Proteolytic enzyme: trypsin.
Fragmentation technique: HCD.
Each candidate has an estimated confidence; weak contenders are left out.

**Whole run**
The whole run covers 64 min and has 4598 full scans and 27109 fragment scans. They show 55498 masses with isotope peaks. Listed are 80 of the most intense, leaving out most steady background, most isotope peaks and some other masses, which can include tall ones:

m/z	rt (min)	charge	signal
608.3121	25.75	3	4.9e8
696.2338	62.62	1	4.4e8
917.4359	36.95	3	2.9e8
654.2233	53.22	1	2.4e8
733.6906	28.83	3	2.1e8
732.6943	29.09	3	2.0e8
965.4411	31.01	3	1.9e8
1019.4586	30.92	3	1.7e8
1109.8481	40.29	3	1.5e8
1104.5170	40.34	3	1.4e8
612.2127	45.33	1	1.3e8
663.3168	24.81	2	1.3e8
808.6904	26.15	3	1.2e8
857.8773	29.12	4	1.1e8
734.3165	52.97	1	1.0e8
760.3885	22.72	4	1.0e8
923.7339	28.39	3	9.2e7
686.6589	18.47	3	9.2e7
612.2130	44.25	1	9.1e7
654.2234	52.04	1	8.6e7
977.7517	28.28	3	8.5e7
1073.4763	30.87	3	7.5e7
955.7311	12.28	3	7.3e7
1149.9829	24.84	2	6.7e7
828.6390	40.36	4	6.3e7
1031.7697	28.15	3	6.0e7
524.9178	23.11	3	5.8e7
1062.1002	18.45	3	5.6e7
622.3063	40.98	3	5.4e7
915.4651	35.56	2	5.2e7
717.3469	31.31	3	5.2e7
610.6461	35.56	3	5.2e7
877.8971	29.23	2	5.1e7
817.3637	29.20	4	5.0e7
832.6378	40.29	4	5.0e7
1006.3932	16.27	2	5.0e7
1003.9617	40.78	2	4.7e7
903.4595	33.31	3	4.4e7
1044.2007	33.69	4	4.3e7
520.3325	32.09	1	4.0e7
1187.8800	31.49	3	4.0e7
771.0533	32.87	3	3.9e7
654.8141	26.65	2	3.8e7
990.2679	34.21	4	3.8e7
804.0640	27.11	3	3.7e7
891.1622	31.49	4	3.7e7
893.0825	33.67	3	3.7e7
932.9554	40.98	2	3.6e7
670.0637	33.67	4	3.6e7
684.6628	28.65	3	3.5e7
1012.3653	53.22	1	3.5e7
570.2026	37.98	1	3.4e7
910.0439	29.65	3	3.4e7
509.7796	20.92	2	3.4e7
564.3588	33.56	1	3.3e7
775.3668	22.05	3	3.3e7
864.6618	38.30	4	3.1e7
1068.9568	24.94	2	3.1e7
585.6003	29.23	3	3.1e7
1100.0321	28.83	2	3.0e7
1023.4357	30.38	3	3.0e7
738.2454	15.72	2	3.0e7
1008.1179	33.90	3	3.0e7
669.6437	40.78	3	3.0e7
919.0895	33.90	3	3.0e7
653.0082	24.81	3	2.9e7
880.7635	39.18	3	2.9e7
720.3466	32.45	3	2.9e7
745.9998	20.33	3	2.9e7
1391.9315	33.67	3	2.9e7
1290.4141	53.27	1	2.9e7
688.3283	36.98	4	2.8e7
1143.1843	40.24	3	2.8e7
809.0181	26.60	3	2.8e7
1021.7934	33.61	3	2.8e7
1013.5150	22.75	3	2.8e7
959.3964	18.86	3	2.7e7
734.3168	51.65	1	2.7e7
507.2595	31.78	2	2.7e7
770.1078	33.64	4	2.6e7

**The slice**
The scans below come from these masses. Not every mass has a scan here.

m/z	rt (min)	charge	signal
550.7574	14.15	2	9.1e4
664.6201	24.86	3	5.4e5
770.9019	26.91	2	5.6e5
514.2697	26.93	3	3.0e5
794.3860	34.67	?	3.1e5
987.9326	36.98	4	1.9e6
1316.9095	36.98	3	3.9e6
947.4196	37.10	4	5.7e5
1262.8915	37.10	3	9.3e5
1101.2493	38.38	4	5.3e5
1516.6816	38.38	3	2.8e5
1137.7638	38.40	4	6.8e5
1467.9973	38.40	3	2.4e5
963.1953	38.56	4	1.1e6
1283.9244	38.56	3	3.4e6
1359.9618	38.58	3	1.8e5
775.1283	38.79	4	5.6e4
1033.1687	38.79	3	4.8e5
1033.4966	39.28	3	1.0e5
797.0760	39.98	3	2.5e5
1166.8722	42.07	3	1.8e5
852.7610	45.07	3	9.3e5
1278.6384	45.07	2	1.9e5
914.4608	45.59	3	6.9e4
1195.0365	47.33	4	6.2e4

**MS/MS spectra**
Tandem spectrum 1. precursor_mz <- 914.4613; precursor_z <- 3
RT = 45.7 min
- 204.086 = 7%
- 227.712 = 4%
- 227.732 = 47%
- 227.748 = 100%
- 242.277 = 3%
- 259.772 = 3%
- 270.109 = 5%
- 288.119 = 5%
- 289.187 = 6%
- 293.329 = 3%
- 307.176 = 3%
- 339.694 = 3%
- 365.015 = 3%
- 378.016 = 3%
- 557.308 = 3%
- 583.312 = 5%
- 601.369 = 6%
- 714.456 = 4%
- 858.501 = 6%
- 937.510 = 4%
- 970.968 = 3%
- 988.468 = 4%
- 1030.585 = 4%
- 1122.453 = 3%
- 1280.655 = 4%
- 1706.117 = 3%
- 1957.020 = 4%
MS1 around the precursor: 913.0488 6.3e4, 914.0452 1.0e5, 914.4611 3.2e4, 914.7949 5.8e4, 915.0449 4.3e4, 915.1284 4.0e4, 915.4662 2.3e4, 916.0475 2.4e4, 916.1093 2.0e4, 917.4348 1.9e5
Peptide matches:
  ASEISIASQVSGMAESYTASGIAQIAAK 60%
Peak labels: y3 +AAK (289.187), y6 +AQI (601.369), y7 +I (714.456), y9 +SG (858.501), y11 +TA (1030.585), b3 +ASE (288.119), b3-H2O (270.109), b6-H2O (583.312)

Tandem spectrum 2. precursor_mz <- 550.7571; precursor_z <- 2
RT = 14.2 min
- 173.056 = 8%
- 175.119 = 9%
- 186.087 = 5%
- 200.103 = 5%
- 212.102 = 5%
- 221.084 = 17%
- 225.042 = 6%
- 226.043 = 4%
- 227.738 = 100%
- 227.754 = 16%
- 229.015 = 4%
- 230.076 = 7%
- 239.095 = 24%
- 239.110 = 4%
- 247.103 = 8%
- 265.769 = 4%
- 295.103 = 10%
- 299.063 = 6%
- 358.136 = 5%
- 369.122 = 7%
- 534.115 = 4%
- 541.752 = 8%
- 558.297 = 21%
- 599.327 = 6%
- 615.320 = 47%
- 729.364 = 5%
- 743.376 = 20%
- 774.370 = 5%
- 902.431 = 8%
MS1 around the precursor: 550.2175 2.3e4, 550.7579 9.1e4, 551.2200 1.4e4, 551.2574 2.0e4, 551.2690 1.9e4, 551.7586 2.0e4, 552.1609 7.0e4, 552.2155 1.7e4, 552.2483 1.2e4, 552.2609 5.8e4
Peptide matches:
  DGGQQGPGTGAR 99%
Peak labels: y1 +R (175.119), y6 (558.297), y7 +G (615.320), y8 +Q (743.376), b2 +DG (173.056), b3 +G (230.076), b4 +Q (358.136), precursor-H2O^2+ (541.752), int. GPG (212.102)

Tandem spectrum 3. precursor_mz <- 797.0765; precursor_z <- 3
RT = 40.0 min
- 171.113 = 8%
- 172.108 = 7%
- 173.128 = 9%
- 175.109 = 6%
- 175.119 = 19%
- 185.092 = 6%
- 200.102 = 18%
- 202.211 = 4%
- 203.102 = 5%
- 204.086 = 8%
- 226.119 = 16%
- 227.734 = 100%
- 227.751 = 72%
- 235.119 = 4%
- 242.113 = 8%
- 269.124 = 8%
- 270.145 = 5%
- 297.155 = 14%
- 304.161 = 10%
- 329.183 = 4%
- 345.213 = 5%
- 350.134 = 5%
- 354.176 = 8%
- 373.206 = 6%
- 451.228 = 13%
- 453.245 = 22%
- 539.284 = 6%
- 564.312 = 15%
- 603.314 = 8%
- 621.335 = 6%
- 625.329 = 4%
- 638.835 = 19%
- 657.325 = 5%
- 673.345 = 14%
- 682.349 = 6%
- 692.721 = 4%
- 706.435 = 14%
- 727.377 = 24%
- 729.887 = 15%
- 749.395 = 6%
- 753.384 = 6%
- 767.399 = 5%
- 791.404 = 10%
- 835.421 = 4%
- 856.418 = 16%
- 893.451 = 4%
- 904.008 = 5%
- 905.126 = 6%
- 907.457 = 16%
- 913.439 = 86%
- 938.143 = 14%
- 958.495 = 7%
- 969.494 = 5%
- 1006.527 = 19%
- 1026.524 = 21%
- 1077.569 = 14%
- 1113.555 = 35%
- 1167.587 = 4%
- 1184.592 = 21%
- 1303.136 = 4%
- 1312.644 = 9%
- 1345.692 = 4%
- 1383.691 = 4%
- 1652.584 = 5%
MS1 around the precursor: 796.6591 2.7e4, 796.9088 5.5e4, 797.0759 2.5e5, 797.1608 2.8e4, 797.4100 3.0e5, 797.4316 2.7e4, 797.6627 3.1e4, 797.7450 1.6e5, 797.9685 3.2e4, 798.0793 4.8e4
Peptide matches:
  VAGPQPAQTGVAQASLGEYLFER 99%
Peak labels: y1 +R (175.119), y2 +E (304.161), y3 +F (451.228), y3^2+ (226.119), y4 +L (564.312), y5 +Y (727.377), y6 +E (856.418), y7 +G (913.439), y8 +L (1026.524), y9 +S (1113.555), y10 +A (1184.592), y11 +Q (1312.644), y12 +A (1383.691), b2 +VA (171.113), b5 +GPQ (453.245), b7 +PA (621.335), b8 +Q (749.395), b10 +TG (907.457), b11 +V (1006.527), b12 +A (1077.569), b15-H2O (1345.692), precursor-NH3^3+ (791.404), int. AQ-CO (172.108), int. AQ (200.102), int. QPA (297.155), int. TGVA (329.183), int. GEY (350.134), int. AGPQ (354.176)

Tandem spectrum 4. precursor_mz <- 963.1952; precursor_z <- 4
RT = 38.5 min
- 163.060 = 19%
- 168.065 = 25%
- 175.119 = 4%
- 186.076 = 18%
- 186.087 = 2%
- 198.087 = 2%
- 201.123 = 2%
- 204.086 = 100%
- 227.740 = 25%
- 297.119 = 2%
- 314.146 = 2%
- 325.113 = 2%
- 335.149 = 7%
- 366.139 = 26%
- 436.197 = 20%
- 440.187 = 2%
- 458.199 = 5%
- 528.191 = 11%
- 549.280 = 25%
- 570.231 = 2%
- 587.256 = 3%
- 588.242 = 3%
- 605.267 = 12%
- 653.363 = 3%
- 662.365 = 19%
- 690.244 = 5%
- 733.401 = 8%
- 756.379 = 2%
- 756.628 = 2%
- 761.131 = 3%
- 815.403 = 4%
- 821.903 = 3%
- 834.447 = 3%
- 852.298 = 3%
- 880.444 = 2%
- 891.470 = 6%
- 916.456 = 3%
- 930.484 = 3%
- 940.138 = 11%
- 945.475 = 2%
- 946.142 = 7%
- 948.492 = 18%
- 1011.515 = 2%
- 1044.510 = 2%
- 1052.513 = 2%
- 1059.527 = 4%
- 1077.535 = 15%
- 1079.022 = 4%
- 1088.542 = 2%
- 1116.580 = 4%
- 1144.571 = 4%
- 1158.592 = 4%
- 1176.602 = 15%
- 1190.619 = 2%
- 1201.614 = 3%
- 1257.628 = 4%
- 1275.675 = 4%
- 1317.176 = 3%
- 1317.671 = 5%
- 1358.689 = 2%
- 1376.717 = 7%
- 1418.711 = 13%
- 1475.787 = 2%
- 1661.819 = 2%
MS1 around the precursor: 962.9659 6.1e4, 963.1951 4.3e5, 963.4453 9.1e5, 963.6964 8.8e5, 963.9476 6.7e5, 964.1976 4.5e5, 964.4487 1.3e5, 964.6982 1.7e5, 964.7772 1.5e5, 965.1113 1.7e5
Peptide matches:
  GSQGQFPLTQN[+1216.4229]VTVVEGGTAILTC[+57.0215]R 90%
Peak labels: y1 +R (175.119), y2 +C[+57.0215] (335.149), y3 +T (436.197), y4 +L (549.280), y5 +I (662.365), y6 +A (733.401), y7 +T (834.447), y8 +G (891.470), y9 +G (948.492), y10 +E (1077.535), y11 +V (1176.602), y12 +V (1275.675), y13 +T (1376.717), y14 +V (1475.787), b5 (458.199), b6 +F (605.267), b8 +PL (815.403), b9 +T (916.456), b10 +Q (1044.510), b12 +NV (1257.628), y9-H2O (930.484), y10-H2O (1059.527), y11-H2O (1158.592), b5-H2O (440.187), b6-H2O (587.256), b6-NH3 (588.242), oxonium HexNAc-2H2O (168.065), oxonium HexNAc-H2O (186.076), oxonium HexNAc (204.086), oxonium HexHexNAc (366.139), oxonium Hex2HexNAc (528.191), Y1^3+ (946.142), Y0^2+ (1317.176), Y1^2+ (1418.711), int. QG (186.087), int. VT (201.123), int. QGQ (314.146), int. PLTQNV (653.363), Y0^2+ isotope (1317.671)

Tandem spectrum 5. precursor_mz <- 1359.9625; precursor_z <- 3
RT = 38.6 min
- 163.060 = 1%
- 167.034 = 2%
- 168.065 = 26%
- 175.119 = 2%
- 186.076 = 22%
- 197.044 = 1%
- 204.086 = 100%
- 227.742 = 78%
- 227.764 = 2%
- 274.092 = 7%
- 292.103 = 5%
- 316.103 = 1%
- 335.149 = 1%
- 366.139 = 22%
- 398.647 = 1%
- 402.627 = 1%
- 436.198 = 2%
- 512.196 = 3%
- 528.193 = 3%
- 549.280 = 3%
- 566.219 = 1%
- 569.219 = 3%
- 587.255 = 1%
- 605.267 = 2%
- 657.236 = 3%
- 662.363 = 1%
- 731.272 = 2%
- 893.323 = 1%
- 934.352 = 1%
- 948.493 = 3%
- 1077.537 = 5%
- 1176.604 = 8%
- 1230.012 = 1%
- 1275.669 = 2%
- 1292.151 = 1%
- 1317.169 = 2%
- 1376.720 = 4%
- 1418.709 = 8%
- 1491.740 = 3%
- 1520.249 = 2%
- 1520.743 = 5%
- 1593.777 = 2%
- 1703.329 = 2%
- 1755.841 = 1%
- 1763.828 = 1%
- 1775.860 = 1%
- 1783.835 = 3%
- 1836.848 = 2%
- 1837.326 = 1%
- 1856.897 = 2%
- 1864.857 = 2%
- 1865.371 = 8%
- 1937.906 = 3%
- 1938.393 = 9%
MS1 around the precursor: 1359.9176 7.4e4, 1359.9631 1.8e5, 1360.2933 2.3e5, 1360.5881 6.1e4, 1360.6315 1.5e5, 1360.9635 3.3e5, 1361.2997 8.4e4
Peptide matches:
  GSQGQFPLTQNVTVVEGGTAILTC[+57.0215]R plus an N-glycan near 1445 Da; its composition is open 90%
Peak labels: y1 +R (175.119), y2 +C[+57.0215] (335.149), y3 +T (436.198), y4 +L (549.280), y5 +I (662.363), y9 (948.493), y10 +E (1077.537), y11 +V (1176.604), y12 +V (1275.669), y13 +T (1376.720), b6 (605.267), b6-H2O (587.255), oxonium HexNAc-2H2O (168.065), oxonium HexNAc-H2O (186.076), oxonium HexNAc (204.086), oxonium HexHexNAc (366.139), oxonium HexHexNAcFuc (512.196), oxonium Hex2HexNAc (528.193), Y0^2+ (1317.169), Y1^2+ (1418.709), Y1+Fuc^2+ (1491.740), Y2^2+ (1520.249), Y2^2+ isotope (1520.743)

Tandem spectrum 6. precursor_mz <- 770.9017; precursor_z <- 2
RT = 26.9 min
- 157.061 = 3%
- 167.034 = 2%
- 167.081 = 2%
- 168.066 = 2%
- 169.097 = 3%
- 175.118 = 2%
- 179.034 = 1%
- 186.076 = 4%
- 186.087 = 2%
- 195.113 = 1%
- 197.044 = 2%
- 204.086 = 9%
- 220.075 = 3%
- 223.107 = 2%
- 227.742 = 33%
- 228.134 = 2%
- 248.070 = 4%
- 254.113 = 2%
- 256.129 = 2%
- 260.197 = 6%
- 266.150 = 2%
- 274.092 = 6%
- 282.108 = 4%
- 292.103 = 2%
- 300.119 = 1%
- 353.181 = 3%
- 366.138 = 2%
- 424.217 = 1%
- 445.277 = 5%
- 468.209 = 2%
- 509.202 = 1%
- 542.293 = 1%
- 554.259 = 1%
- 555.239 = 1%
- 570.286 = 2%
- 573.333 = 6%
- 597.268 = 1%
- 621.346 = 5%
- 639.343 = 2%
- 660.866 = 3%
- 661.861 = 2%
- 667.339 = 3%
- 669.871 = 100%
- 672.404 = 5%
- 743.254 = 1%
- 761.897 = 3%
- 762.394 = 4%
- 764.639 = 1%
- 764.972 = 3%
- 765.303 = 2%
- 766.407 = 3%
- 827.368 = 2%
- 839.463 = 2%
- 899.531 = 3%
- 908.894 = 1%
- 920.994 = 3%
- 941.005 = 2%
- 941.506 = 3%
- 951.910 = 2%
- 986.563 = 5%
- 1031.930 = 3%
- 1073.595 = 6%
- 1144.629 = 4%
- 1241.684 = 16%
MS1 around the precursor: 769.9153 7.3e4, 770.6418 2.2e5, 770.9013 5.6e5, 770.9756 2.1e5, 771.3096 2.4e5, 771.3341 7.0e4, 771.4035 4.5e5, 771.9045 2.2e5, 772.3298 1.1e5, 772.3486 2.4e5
Peptide matches:
  DSPPASSNIVQGQIK 99%
Peak labels: y2 +IK (260.197), y4 +GQ (445.277), y5 +Q (573.333), y6 +V (672.404), y8 +NI (899.531), y9 +S (986.563), y10 +S (1073.595), y11 +A (1144.629), y12 +P (1241.684), y12^2+ (621.346), y13^2+ +P (669.871), b3 +DSP (300.119), b5 +PA (468.209), b6 +S (555.239), y13-H2O^2+ (660.866), b3-H2O (282.108), precursor-H2O^2+ (761.897), precursor-NH3^2+ (762.394), int. PA (169.097), int. QG (186.087), int. PP (195.113), int. NI (228.134), int. PAS (256.129), int. PPA (266.150), int. SPPA (353.181), int. PPASSN (554.259), int. PASSNI (570.286)

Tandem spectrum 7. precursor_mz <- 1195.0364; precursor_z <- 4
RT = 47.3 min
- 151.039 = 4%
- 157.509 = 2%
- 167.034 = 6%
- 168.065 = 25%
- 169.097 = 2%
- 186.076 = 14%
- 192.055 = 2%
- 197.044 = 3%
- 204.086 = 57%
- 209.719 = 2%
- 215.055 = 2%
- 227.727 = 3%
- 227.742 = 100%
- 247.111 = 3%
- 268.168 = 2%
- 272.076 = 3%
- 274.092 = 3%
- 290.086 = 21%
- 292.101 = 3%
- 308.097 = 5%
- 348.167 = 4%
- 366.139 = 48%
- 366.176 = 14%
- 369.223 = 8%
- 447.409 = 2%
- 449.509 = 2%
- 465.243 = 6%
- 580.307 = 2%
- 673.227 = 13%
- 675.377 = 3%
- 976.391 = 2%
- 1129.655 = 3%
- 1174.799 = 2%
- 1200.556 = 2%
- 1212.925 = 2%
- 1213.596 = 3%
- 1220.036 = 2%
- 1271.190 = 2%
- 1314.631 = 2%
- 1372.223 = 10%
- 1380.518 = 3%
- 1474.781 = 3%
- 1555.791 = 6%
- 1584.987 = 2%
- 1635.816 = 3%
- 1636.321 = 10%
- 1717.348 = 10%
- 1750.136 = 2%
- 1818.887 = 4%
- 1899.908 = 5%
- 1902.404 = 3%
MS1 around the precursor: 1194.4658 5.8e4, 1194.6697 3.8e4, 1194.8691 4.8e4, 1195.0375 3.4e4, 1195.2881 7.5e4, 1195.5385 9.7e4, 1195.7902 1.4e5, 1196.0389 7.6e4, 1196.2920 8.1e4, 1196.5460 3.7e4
Peptide matches: no confident match

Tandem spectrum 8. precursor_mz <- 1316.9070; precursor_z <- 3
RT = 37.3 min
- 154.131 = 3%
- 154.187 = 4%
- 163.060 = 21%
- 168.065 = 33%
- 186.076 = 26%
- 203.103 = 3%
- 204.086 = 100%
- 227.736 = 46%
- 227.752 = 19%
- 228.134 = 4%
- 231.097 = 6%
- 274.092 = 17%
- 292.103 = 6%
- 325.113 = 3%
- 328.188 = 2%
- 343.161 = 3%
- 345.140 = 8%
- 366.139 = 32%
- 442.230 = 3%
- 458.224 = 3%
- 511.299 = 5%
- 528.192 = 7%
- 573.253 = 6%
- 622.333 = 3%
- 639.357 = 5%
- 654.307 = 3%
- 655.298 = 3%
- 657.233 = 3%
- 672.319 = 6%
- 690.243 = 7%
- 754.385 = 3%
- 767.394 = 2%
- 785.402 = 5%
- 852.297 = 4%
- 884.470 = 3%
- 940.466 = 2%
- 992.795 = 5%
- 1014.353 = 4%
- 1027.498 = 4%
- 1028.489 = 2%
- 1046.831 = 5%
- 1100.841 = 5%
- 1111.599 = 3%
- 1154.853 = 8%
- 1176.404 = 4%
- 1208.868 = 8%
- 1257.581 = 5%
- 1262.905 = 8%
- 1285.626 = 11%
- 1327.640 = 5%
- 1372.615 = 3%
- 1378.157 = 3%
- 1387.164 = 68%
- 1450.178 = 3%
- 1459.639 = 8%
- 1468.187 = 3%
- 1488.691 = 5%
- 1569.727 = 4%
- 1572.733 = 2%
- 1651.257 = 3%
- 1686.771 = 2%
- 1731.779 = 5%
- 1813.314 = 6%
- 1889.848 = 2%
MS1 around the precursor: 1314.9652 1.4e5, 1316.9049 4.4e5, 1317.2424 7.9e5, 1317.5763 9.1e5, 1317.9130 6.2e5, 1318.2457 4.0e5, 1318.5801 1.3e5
Peptide matches:
  TENLDVIVNISDTESWDQHVQK, glycosylated (about 1378 Da of glycan, composition uncertain) 90%
Peak labels: y4 (511.299), y5 +Q (639.357), y6 +D (754.385), y7 +W (940.466), y8 +S (1027.498), y10 +TE (1257.581), y11 +D (1372.615), y12 +S (1459.639), y13 +I (1572.733), y14 +N (1686.771), b2 +TE (231.097), b3 +N (345.140), b4 +L (458.224), b5 +D (573.253), b6 +V (672.319), b7 +I (785.402), b8 +V (884.470), b10 +NI (1111.599), y5-NH3 (622.333), b6-H2O (654.307), b6-NH3 (655.298), b7-H2O (767.394), a2 (203.103), oxonium HexNAc-2H2O (168.065), oxonium HexNAc-H2O (186.076), oxonium HexNAc (204.086), oxonium HexHexNAc (366.139), oxonium Hex2HexNAc (528.192), Y2^3+ (992.795), Y3^3+ (1046.831), Y4^3+ (1100.841), Y5^3+ (1154.853), Y0^2+ (1285.626), Y1^2+ (1387.164), Y2^2+ (1488.691), Y3^2+ (1569.727), Y5^2+ (1731.779), int. NL (228.134), int. LDV (328.188), int. NLD (343.161), int. NLDV (442.230)

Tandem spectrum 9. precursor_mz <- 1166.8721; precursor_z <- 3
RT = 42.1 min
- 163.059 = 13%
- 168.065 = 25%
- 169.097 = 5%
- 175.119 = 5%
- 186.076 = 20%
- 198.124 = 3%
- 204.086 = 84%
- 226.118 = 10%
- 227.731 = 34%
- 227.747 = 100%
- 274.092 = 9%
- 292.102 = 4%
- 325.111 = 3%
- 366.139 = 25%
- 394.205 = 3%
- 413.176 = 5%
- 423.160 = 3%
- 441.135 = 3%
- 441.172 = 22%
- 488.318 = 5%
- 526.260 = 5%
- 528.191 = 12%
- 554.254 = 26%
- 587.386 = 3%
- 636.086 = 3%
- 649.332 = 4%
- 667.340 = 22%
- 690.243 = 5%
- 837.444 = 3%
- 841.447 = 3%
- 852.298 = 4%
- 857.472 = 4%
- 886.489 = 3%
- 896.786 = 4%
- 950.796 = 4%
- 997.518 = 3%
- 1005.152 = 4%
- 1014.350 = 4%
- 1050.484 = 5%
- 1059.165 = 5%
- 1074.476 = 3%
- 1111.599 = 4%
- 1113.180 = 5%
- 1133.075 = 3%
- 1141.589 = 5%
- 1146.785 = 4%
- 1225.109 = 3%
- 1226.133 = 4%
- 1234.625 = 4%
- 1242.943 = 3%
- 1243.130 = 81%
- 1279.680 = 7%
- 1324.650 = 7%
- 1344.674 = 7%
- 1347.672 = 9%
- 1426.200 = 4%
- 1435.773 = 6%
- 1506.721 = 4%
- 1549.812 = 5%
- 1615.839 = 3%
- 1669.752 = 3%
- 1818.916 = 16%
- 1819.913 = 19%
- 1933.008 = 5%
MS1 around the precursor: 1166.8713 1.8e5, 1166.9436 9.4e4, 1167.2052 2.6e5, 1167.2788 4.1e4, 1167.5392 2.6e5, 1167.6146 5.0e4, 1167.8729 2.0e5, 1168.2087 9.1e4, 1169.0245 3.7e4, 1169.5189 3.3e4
Peptide matches:
  DSTHIIPGDNPFNSSLVSLIR with an N-glycan of about 1216 Da, composition not settled 90%
Peak labels: y1 +R (175.119), y4 +SLI (488.318), y5 +V (587.386), y15 (1615.839), b4 (441.172), b5 +I (554.254), b6 +I (667.340), b10 (1050.484), b4-H2O (423.160), b6-H2O (649.332), a4 (413.176), a5 (526.260), oxonium HexNAc-2H2O (168.065), oxonium HexNAc-H2O (186.076), oxonium HexNAc (204.086), oxonium HexHexNAc (366.139), oxonium Hex2HexNAc (528.191), Y2^3+ (896.786), Y3^3+ (950.796), Y0^2+ (1141.589), Y1^2+ (1243.130), Y2^2+ (1344.674), Y4^2+ (1506.721)

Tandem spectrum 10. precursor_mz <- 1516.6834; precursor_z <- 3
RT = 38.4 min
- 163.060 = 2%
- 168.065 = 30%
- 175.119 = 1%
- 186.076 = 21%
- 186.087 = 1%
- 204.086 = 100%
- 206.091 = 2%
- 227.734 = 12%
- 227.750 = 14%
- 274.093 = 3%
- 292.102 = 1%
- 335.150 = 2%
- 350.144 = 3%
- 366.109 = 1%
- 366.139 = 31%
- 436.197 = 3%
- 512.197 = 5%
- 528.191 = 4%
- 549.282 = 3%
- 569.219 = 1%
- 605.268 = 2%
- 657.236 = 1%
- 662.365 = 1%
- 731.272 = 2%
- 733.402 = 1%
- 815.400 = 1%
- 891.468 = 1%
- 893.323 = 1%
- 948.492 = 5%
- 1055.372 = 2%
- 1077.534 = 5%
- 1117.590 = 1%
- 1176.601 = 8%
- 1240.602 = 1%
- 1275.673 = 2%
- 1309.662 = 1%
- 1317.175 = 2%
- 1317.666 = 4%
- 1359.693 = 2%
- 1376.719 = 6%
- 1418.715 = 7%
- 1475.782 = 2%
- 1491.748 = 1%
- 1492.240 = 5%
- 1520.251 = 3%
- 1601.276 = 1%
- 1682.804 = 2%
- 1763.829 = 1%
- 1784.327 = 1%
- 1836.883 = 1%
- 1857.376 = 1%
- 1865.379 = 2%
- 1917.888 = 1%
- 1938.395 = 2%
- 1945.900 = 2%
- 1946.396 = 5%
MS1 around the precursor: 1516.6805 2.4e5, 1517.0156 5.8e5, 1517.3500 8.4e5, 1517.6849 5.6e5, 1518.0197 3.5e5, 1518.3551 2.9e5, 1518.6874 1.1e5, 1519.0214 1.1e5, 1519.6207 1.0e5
Peptide matches:
  GSQGQFPLTQNVTVVEGGTAILTC[+57.0215]R plus an N-glycan near 1915 Da; its composition is open 90%
Peak labels: y1 +R (175.119), y2 +C[+57.0215] (335.150), y3 +T (436.197), y4 +L (549.282), y5 +I (662.365), y6 +A (733.402), y8 +GT (891.468), y9 +G (948.492), y10 +E (1077.534), y11 +V (1176.601), y12 +V (1275.673), y13 +T (1376.719), y14 +V (1475.782), b6 (605.268), b8 +PL (815.400), y13-NH3 (1359.693), b12-NH3 (1240.602), oxonium HexNAc-2H2O (168.065), oxonium HexNAc-H2O (186.076), oxonium HexNAc (204.086), oxonium HexHexNAc (366.139), oxonium HexHexNAcFuc (512.197), oxonium Hex2HexNAc (528.191), Y0^2+ (1317.175), Y1^2+ (1418.715), Y1+Fuc^2+ (1491.748), Y2^2+ (1520.251), Y3^2+ (1601.276), int. QG (186.087), Y0^2+ isotope (1317.666), Y1+Fuc^2+ isotope (1492.240)

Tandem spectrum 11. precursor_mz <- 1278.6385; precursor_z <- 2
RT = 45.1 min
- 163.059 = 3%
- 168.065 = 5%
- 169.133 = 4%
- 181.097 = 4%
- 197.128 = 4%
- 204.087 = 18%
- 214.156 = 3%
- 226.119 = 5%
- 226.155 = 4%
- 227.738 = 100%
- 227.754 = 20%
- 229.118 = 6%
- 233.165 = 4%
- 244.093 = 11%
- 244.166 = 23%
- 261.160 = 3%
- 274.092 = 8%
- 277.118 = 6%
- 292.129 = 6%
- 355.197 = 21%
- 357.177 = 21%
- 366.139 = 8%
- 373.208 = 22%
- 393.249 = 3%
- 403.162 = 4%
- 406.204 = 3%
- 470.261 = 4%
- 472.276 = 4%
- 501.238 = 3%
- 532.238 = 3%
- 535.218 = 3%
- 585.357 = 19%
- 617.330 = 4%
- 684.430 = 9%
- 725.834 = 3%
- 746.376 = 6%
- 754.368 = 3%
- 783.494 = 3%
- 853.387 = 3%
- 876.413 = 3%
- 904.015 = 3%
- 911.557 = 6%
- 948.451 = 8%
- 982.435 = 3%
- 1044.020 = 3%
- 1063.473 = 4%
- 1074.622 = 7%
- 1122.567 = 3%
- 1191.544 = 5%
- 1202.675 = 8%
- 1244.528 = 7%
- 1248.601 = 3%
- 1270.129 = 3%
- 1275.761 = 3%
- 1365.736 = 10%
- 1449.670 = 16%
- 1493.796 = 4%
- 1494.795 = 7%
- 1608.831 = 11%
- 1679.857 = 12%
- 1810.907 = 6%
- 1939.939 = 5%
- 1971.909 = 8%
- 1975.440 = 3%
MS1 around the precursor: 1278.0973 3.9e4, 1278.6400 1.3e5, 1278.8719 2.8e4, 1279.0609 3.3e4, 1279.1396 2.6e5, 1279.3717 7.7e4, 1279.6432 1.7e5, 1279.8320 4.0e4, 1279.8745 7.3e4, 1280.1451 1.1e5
Peptide matches:
  LDQLFEMADQYQYQVVLVEPK 99%
Peak labels: y2 +PK (244.166), y3 +E (373.208), y4 +V (472.276), y5 +L (585.357), y6 +V (684.430), y7 +V (783.494), y8 +Q (911.557), y9 +Y (1074.622), y10 +Q (1202.675), y11 +Y (1365.736), y12 +Q (1493.796), y13 +D (1608.831), y14 +A (1679.857), y15 +M (1810.907), y16 +E (1939.939), y17^2+ +F (1044.020), b2 +LD (229.118), b3 +Q (357.177), b4 +L (470.261), b5 +F (617.330), b6 +E (746.376), b8 +MA (948.451), b9 +D (1063.473), b10 +Q (1191.544), b16 (1971.909), y2-H2O (226.155), y3-H2O (355.197), precursor-NH3^2+ (1270.129), int. LF-CO (233.165), int. DQ (244.093), int. LF (261.160), int. FE (277.118), int. QY (292.129), int. DQYQ (535.218), y12 isotope (1494.795)

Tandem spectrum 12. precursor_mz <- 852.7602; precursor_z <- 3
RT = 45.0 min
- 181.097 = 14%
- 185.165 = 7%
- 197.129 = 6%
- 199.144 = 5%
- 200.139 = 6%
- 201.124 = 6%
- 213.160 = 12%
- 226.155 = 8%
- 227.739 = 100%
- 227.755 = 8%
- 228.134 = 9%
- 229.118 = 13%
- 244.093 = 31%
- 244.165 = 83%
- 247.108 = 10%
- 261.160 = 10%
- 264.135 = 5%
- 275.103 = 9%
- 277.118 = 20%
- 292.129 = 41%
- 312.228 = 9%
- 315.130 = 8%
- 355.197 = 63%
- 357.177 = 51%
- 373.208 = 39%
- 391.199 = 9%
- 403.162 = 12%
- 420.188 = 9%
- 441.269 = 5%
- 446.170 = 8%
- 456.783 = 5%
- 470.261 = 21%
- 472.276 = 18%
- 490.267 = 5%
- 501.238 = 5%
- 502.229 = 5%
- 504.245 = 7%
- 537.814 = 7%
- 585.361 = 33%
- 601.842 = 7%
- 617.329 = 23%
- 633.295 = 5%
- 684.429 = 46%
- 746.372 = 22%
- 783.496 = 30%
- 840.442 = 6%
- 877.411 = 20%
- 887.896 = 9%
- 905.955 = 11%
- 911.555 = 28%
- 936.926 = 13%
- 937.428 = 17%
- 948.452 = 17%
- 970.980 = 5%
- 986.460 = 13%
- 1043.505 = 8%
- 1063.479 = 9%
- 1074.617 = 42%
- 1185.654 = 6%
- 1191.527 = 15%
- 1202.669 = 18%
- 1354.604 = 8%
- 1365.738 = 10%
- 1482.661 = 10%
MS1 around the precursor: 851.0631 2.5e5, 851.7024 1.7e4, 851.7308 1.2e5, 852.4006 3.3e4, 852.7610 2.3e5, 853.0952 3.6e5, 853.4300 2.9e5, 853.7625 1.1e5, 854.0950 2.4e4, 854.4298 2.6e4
The same neutral mass as scan 11, in a different charge state and at about the same time. Recurring here: that scan's y4, y5, y6, y7, y8, y9, y10 and y11.
Peptide matches:
  LDQLFEMADQYQYQVVLVEPK 99%
Peak labels: y2 +PK (244.165), y3 +E (373.208), y4 +V (472.276), y5 +L (585.361), y6 +V (684.429), y7 +V (783.496), y8 +Q (911.555), y9 +Y (1074.617), y9^2+ (537.814), y10 +Q (1202.669), y10^2+ (601.842), y11 +Y (1365.738), y14^2+ +ADQ (840.442), y15^2+ +M (905.955), b2 +LD (229.118), b3 +Q (357.177), b4 +L (470.261), b5 +F (617.329), b6 +E (746.372), b7 +M (877.411), b8 +A (948.452), b9 +D (1063.479), b10 +Q (1191.527), b11 +Y (1354.604), b12 +Q (1482.661), y2-H2O (226.155), y3-H2O (355.197), y10-NH3 (1185.654), a2 (201.124), int. VL-CO (185.165), int. VV (199.144), int. QV-CO (200.139), int. VL (213.160), int. QV (228.134), int. DQ (244.093), int. LF (261.160), int. QY-CO (264.135), int. FE (277.118), int. QY (292.129), int. VVL (312.228), int. ADQ (315.130), int. YQV (391.199), int. QYQ (420.188), int. VLVE (441.269), int. MADQ (446.170), int. YQVV (490.267), int. DQLF (504.245)

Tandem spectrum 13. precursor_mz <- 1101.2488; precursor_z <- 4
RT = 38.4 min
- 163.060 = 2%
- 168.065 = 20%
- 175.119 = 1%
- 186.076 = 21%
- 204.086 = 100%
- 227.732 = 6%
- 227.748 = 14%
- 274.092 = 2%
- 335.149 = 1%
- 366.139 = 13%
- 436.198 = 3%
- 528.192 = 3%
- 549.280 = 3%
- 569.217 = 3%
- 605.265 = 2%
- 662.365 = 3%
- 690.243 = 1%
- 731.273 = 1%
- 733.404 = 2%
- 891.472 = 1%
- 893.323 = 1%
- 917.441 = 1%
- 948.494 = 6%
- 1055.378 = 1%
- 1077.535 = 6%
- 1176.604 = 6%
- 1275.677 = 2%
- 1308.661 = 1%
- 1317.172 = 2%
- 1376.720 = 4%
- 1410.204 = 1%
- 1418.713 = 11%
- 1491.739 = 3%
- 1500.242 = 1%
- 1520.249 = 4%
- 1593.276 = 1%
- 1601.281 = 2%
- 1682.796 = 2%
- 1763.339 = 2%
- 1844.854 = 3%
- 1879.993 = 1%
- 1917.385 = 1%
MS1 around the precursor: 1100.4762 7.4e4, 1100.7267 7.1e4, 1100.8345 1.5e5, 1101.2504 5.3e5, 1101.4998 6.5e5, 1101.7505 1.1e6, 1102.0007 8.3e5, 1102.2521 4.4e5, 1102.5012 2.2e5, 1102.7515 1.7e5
Peptide matches:
  GSQGQFPLTQN[+1768.6395]VTVVEGGTAILTC[+57.0215]R 90%
Peak labels: y1 +R (175.119), y2 +C[+57.0215] (335.149), y3 +T (436.198), y4 +L (549.280), y5 +I (662.365), y6 +A (733.404), y8 +GT (891.472), y9 +G (948.494), y10 +E (1077.535), y11 +V (1176.604), y12 +V (1275.677), y13 +T (1376.720), b6 (605.265), oxonium HexNAc-2H2O (168.065), oxonium HexNAc-H2O (186.076), oxonium HexNAc (204.086), oxonium HexHexNAc (366.139), oxonium Hex2HexNAc (528.192), Y0^2+ (1317.172), Y1^2+ (1418.713), Y1+Fuc^2+ (1491.739), Y2^2+ (1520.249), Y2+Fuc^2+ (1593.276), Y3^2+ (1601.281), Y5^2+ (1763.339)

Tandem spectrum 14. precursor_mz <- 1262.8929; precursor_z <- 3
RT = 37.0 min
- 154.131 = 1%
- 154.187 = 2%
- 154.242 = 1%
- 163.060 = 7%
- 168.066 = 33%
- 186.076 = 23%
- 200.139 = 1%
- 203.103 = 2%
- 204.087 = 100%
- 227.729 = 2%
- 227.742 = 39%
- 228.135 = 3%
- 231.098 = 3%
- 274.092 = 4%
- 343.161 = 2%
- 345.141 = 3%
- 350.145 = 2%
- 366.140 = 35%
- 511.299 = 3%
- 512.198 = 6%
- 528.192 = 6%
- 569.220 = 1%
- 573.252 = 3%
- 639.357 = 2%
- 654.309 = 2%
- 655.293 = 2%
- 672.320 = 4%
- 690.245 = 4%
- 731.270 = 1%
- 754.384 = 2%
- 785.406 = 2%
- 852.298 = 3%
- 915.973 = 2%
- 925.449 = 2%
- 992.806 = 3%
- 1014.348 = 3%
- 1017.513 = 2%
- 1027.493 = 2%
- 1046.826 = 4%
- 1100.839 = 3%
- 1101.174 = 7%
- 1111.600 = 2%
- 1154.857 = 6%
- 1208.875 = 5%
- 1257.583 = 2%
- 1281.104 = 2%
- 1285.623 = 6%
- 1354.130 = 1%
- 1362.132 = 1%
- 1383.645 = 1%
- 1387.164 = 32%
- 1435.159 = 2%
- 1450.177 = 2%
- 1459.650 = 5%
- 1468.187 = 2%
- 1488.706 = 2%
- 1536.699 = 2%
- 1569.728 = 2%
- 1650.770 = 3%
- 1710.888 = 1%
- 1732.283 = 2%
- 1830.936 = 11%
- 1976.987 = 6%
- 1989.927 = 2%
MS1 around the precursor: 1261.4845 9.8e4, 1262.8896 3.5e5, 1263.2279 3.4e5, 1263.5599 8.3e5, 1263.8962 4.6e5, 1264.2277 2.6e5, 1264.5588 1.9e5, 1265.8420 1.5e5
Peptide matches:
  TENLDVIVNISDTESWDQHVQK plus an N-glycan near 1216 Da; its composition is open 90%
Peak labels: y4 (511.299), y5 +Q (639.357), y6 +D (754.384), y8 +SW (1027.493), y10 +TE (1257.583), y12 +SD (1459.650), b2 +TE (231.098), b3 +N (345.141), b5 +LD (573.252), b6 +V (672.320), b7 +I (785.406), b10 +VNI (1111.600), b6-H2O (654.309), b6-NH3 (655.293), a2 (203.103), oxonium HexNAc-2H2O (168.066), oxonium HexNAc-H2O (186.076), oxonium HexNAc (204.087), oxonium HexHexNAc (366.140), oxonium Hex2HexNAc (528.192), Y2^3+ (992.806), Y3^3+ (1046.826), Y4^3+ (1100.839), Y5^3+ (1154.857), Y0^2+ (1285.623), Y1^2+ (1387.164), Y2^2+ (1488.706), Y3^2+ (1569.728), int. NL-CO (200.139), int. NL (228.135), int. NLD (343.161), Y4^3+ isotope (1101.174)

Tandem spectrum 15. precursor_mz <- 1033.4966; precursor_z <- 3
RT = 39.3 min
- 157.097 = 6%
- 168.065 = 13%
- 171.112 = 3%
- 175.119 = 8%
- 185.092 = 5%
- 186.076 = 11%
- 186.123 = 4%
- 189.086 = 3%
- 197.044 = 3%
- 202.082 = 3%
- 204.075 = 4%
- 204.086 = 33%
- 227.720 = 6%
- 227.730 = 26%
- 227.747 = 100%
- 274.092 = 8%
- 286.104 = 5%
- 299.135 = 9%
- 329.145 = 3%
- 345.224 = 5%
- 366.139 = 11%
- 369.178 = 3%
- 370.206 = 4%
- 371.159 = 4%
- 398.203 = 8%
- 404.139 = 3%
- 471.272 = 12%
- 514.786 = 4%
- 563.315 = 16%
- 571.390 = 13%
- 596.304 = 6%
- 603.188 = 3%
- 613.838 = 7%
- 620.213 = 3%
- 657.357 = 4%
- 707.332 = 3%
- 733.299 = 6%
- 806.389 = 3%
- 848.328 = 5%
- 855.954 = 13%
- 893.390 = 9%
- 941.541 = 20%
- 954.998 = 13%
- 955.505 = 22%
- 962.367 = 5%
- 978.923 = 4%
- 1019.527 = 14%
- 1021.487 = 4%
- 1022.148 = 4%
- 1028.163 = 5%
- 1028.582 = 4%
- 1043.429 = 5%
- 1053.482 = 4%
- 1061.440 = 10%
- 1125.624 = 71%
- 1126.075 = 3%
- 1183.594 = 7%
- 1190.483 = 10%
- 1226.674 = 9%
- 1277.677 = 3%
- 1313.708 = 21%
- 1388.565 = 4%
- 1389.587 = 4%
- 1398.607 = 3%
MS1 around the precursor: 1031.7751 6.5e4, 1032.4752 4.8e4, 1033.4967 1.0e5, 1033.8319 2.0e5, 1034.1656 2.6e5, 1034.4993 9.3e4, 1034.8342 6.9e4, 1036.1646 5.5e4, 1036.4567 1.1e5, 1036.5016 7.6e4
Peptide matches:
  DTSSNDIN[+0.9840]GGVEPTPSNVSTPSPSADLLGLR 99%
Peak labels: y1 +R (175.119), y3 +GL (345.224), y5 +LL (571.390), y9 (941.541), y9^2+ (471.272), y10 +S (1028.582), y10^2+ (514.786), y11 +P (1125.624), y11^2+ (563.315), y12 +T (1226.674), y12^2+ (613.838), y13 +S (1313.708), y13^2+ (657.357), y17^2+ (855.954), y19^2+ +PT (954.998), y20^2+ +E (1019.527), y23^2+ +GGV (1126.075), y24^2+ +N[+0.9840] (1183.594), b6 (620.213), b7 +I (733.299), b8 +N[+0.9840] (848.328), b10 +GG (962.367), b11 +V (1061.440), b12 +E (1190.483), b14 +PT (1388.565), b3-H2O (286.104), b6-NH3 (603.188), b11-H2O (1043.429), a2 (189.086), int. GV (157.097), int. LG (171.112), int. PS (185.092), int. SN (202.082), int. PSN (299.135), int. N[+0.9840]GGV (329.145), int. PSPS (369.178), int. PSAD (371.159), int. PSNV (398.203), int. SSND (404.139), int. PTPSNV (596.304), y19^2+ isotope (955.505)

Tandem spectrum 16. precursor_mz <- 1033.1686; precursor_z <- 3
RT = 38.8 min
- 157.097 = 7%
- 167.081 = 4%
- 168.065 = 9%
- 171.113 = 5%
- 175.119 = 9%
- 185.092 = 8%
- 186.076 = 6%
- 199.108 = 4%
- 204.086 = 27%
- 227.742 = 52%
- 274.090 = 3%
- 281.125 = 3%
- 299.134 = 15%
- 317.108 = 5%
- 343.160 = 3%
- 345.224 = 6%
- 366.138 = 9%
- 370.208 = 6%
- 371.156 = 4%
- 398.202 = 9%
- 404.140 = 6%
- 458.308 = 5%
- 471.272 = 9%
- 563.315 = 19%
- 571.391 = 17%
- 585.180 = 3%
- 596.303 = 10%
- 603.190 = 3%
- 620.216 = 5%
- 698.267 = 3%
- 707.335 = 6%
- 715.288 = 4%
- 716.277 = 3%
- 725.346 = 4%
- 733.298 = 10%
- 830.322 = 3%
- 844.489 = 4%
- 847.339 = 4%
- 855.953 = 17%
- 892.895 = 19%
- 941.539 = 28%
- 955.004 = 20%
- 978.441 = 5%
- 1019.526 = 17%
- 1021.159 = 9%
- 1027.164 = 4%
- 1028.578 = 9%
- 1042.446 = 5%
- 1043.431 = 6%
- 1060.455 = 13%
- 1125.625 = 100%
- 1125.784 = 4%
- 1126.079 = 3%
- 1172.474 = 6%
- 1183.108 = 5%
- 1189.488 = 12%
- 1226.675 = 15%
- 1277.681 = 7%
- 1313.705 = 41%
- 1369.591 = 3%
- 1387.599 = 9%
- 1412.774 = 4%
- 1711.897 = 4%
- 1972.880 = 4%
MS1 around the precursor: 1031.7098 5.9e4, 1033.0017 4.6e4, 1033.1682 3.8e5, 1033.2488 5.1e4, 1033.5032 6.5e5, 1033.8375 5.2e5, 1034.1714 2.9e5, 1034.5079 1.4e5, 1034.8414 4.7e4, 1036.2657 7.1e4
Against scan 15, the neutral mass is about 0.98 Da lighter. Recurring here: scan 15's y11, y11^2+, y12, y13, y17^2+, y19^2+, y20^2+ and y23^2+. Moved by the same mass, divided by the ion's charge: that scan's b8 to 847.339, b11 to 1060.455, b12 to 1189.488, b14 to 1387.599, y24^2+ to 1183.108.
Peptide matches:
  DTSSNDINGGVEPTPSNVSTPSPSADLLGLR 99%
Peak labels: y1 +R (175.119), y3 +GL (345.224), y4 +L (458.308), y5 +L (571.391), y8 +SAD (844.489), y9 +P (941.539), y9^2+ (471.272), y10 +S (1028.578), y11 +P (1125.625), y11^2+ (563.315), y12 +T (1226.675), y13 +S (1313.705), y14 +V (1412.774), y17^2+ +PSN (855.953), y19^2+ +PT (955.004), y20^2+ +E (1019.526), y23^2+ +GGV (1126.079), y24^2+ +N (1183.108), b6 (620.216), b7 +I (733.298), b8 +N (847.339), b11 +GGV (1060.455), b12 +E (1189.488), b14 +PT (1387.599), b20 (1972.880), b6-NH3 (603.190), b7-H2O (715.288), b7-NH3 (716.277), b8-NH3 (830.322), b11-H2O (1042.446), b11-NH3 (1043.431), b12-NH3 (1172.474), b14-H2O (1369.591), precursor-H2O^3+ (1027.164), int. GV (157.097), int. PS-H2O (167.081), int. LG (171.113), int. PS (185.092), int. PT (199.108), int. PSN-H2O (281.125), int. PSN (299.134), int. SND (317.108), int. NDI (343.160), int. PSAD (371.156), int. PSNV (398.202), int. SSND (404.140), int. PTPSNV (596.303)

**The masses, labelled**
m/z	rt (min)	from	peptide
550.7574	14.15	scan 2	DGGQQGPGTGAR
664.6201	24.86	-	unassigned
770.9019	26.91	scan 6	DSPPASSNIVQGQIK
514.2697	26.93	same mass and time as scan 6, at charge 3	DSPPASSNIVQGQIK
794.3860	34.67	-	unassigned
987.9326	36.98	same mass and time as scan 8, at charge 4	TENLDVIVNISDTESWDQHVQK, glycosylated (about 1378 Da of glycan, composition uncertain)
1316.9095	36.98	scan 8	TENLDVIVNISDTESWDQHVQK with an N-glycan of about 1378 Da, composition not settled
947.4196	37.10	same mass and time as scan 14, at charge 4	TENLDVIVNISDTESWDQHVQK carrying about 1216 Da of N-glycan of unsettled composition
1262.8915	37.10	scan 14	TENLDVIVNISDTESWDQHVQK carrying about 1216 Da of N-glycan of unsettled composition
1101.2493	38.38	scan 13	GSQGQFPLTQN[+1768.6395]VTVVEGGTAILTC[+57.0215]R
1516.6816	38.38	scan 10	GSQGQFPLTQNVTVVEGGTAILTC[+57.0215]R with an N-glycan of about 1915 Da, composition not settled
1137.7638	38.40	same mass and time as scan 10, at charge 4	GSQGQFPLTQNVTVVEGGTAILTC[+57.0215]R plus an N-glycan near 1915 Da; its composition is open
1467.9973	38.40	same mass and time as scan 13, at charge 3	GSQGQFPLTQN[+1768.6395]VTVVEGGTAILTC[+57.0215]R
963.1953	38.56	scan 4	GSQGQFPLTQN[+1216.4229]VTVVEGGTAILTC[+57.0215]R
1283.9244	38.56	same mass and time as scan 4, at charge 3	GSQGQFPLTQN[+1216.4229]VTVVEGGTAILTC[+57.0215]R
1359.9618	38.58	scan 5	GSQGQFPLTQNVTVVEGGTAILTC[+57.0215]R with an N-glycan of about 1445 Da, composition not settled
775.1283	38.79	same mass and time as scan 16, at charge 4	DTSSNDINGGVEPTPSNVSTPSPSADLLGLR
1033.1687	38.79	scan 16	DTSSNDINGGVEPTPSNVSTPSPSADLLGLR
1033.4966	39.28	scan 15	DTSSNDIN[+0.9840]GGVEPTPSNVSTPSPSADLLGLR
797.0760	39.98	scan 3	VAGPQPAQTGVAQASLGEYLFER
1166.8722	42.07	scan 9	DSTHIIPGDNPFNSSLVSLIR, glycosylated (about 1216 Da of glycan, composition uncertain)
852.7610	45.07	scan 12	LDQLFEMADQYQYQVVLVEPK
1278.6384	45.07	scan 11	LDQLFEMADQYQYQVVLVEPK
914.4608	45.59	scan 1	ASEISIASQVSGMAESYTASGIAQIAAK (uncertain)
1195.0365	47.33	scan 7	unassigned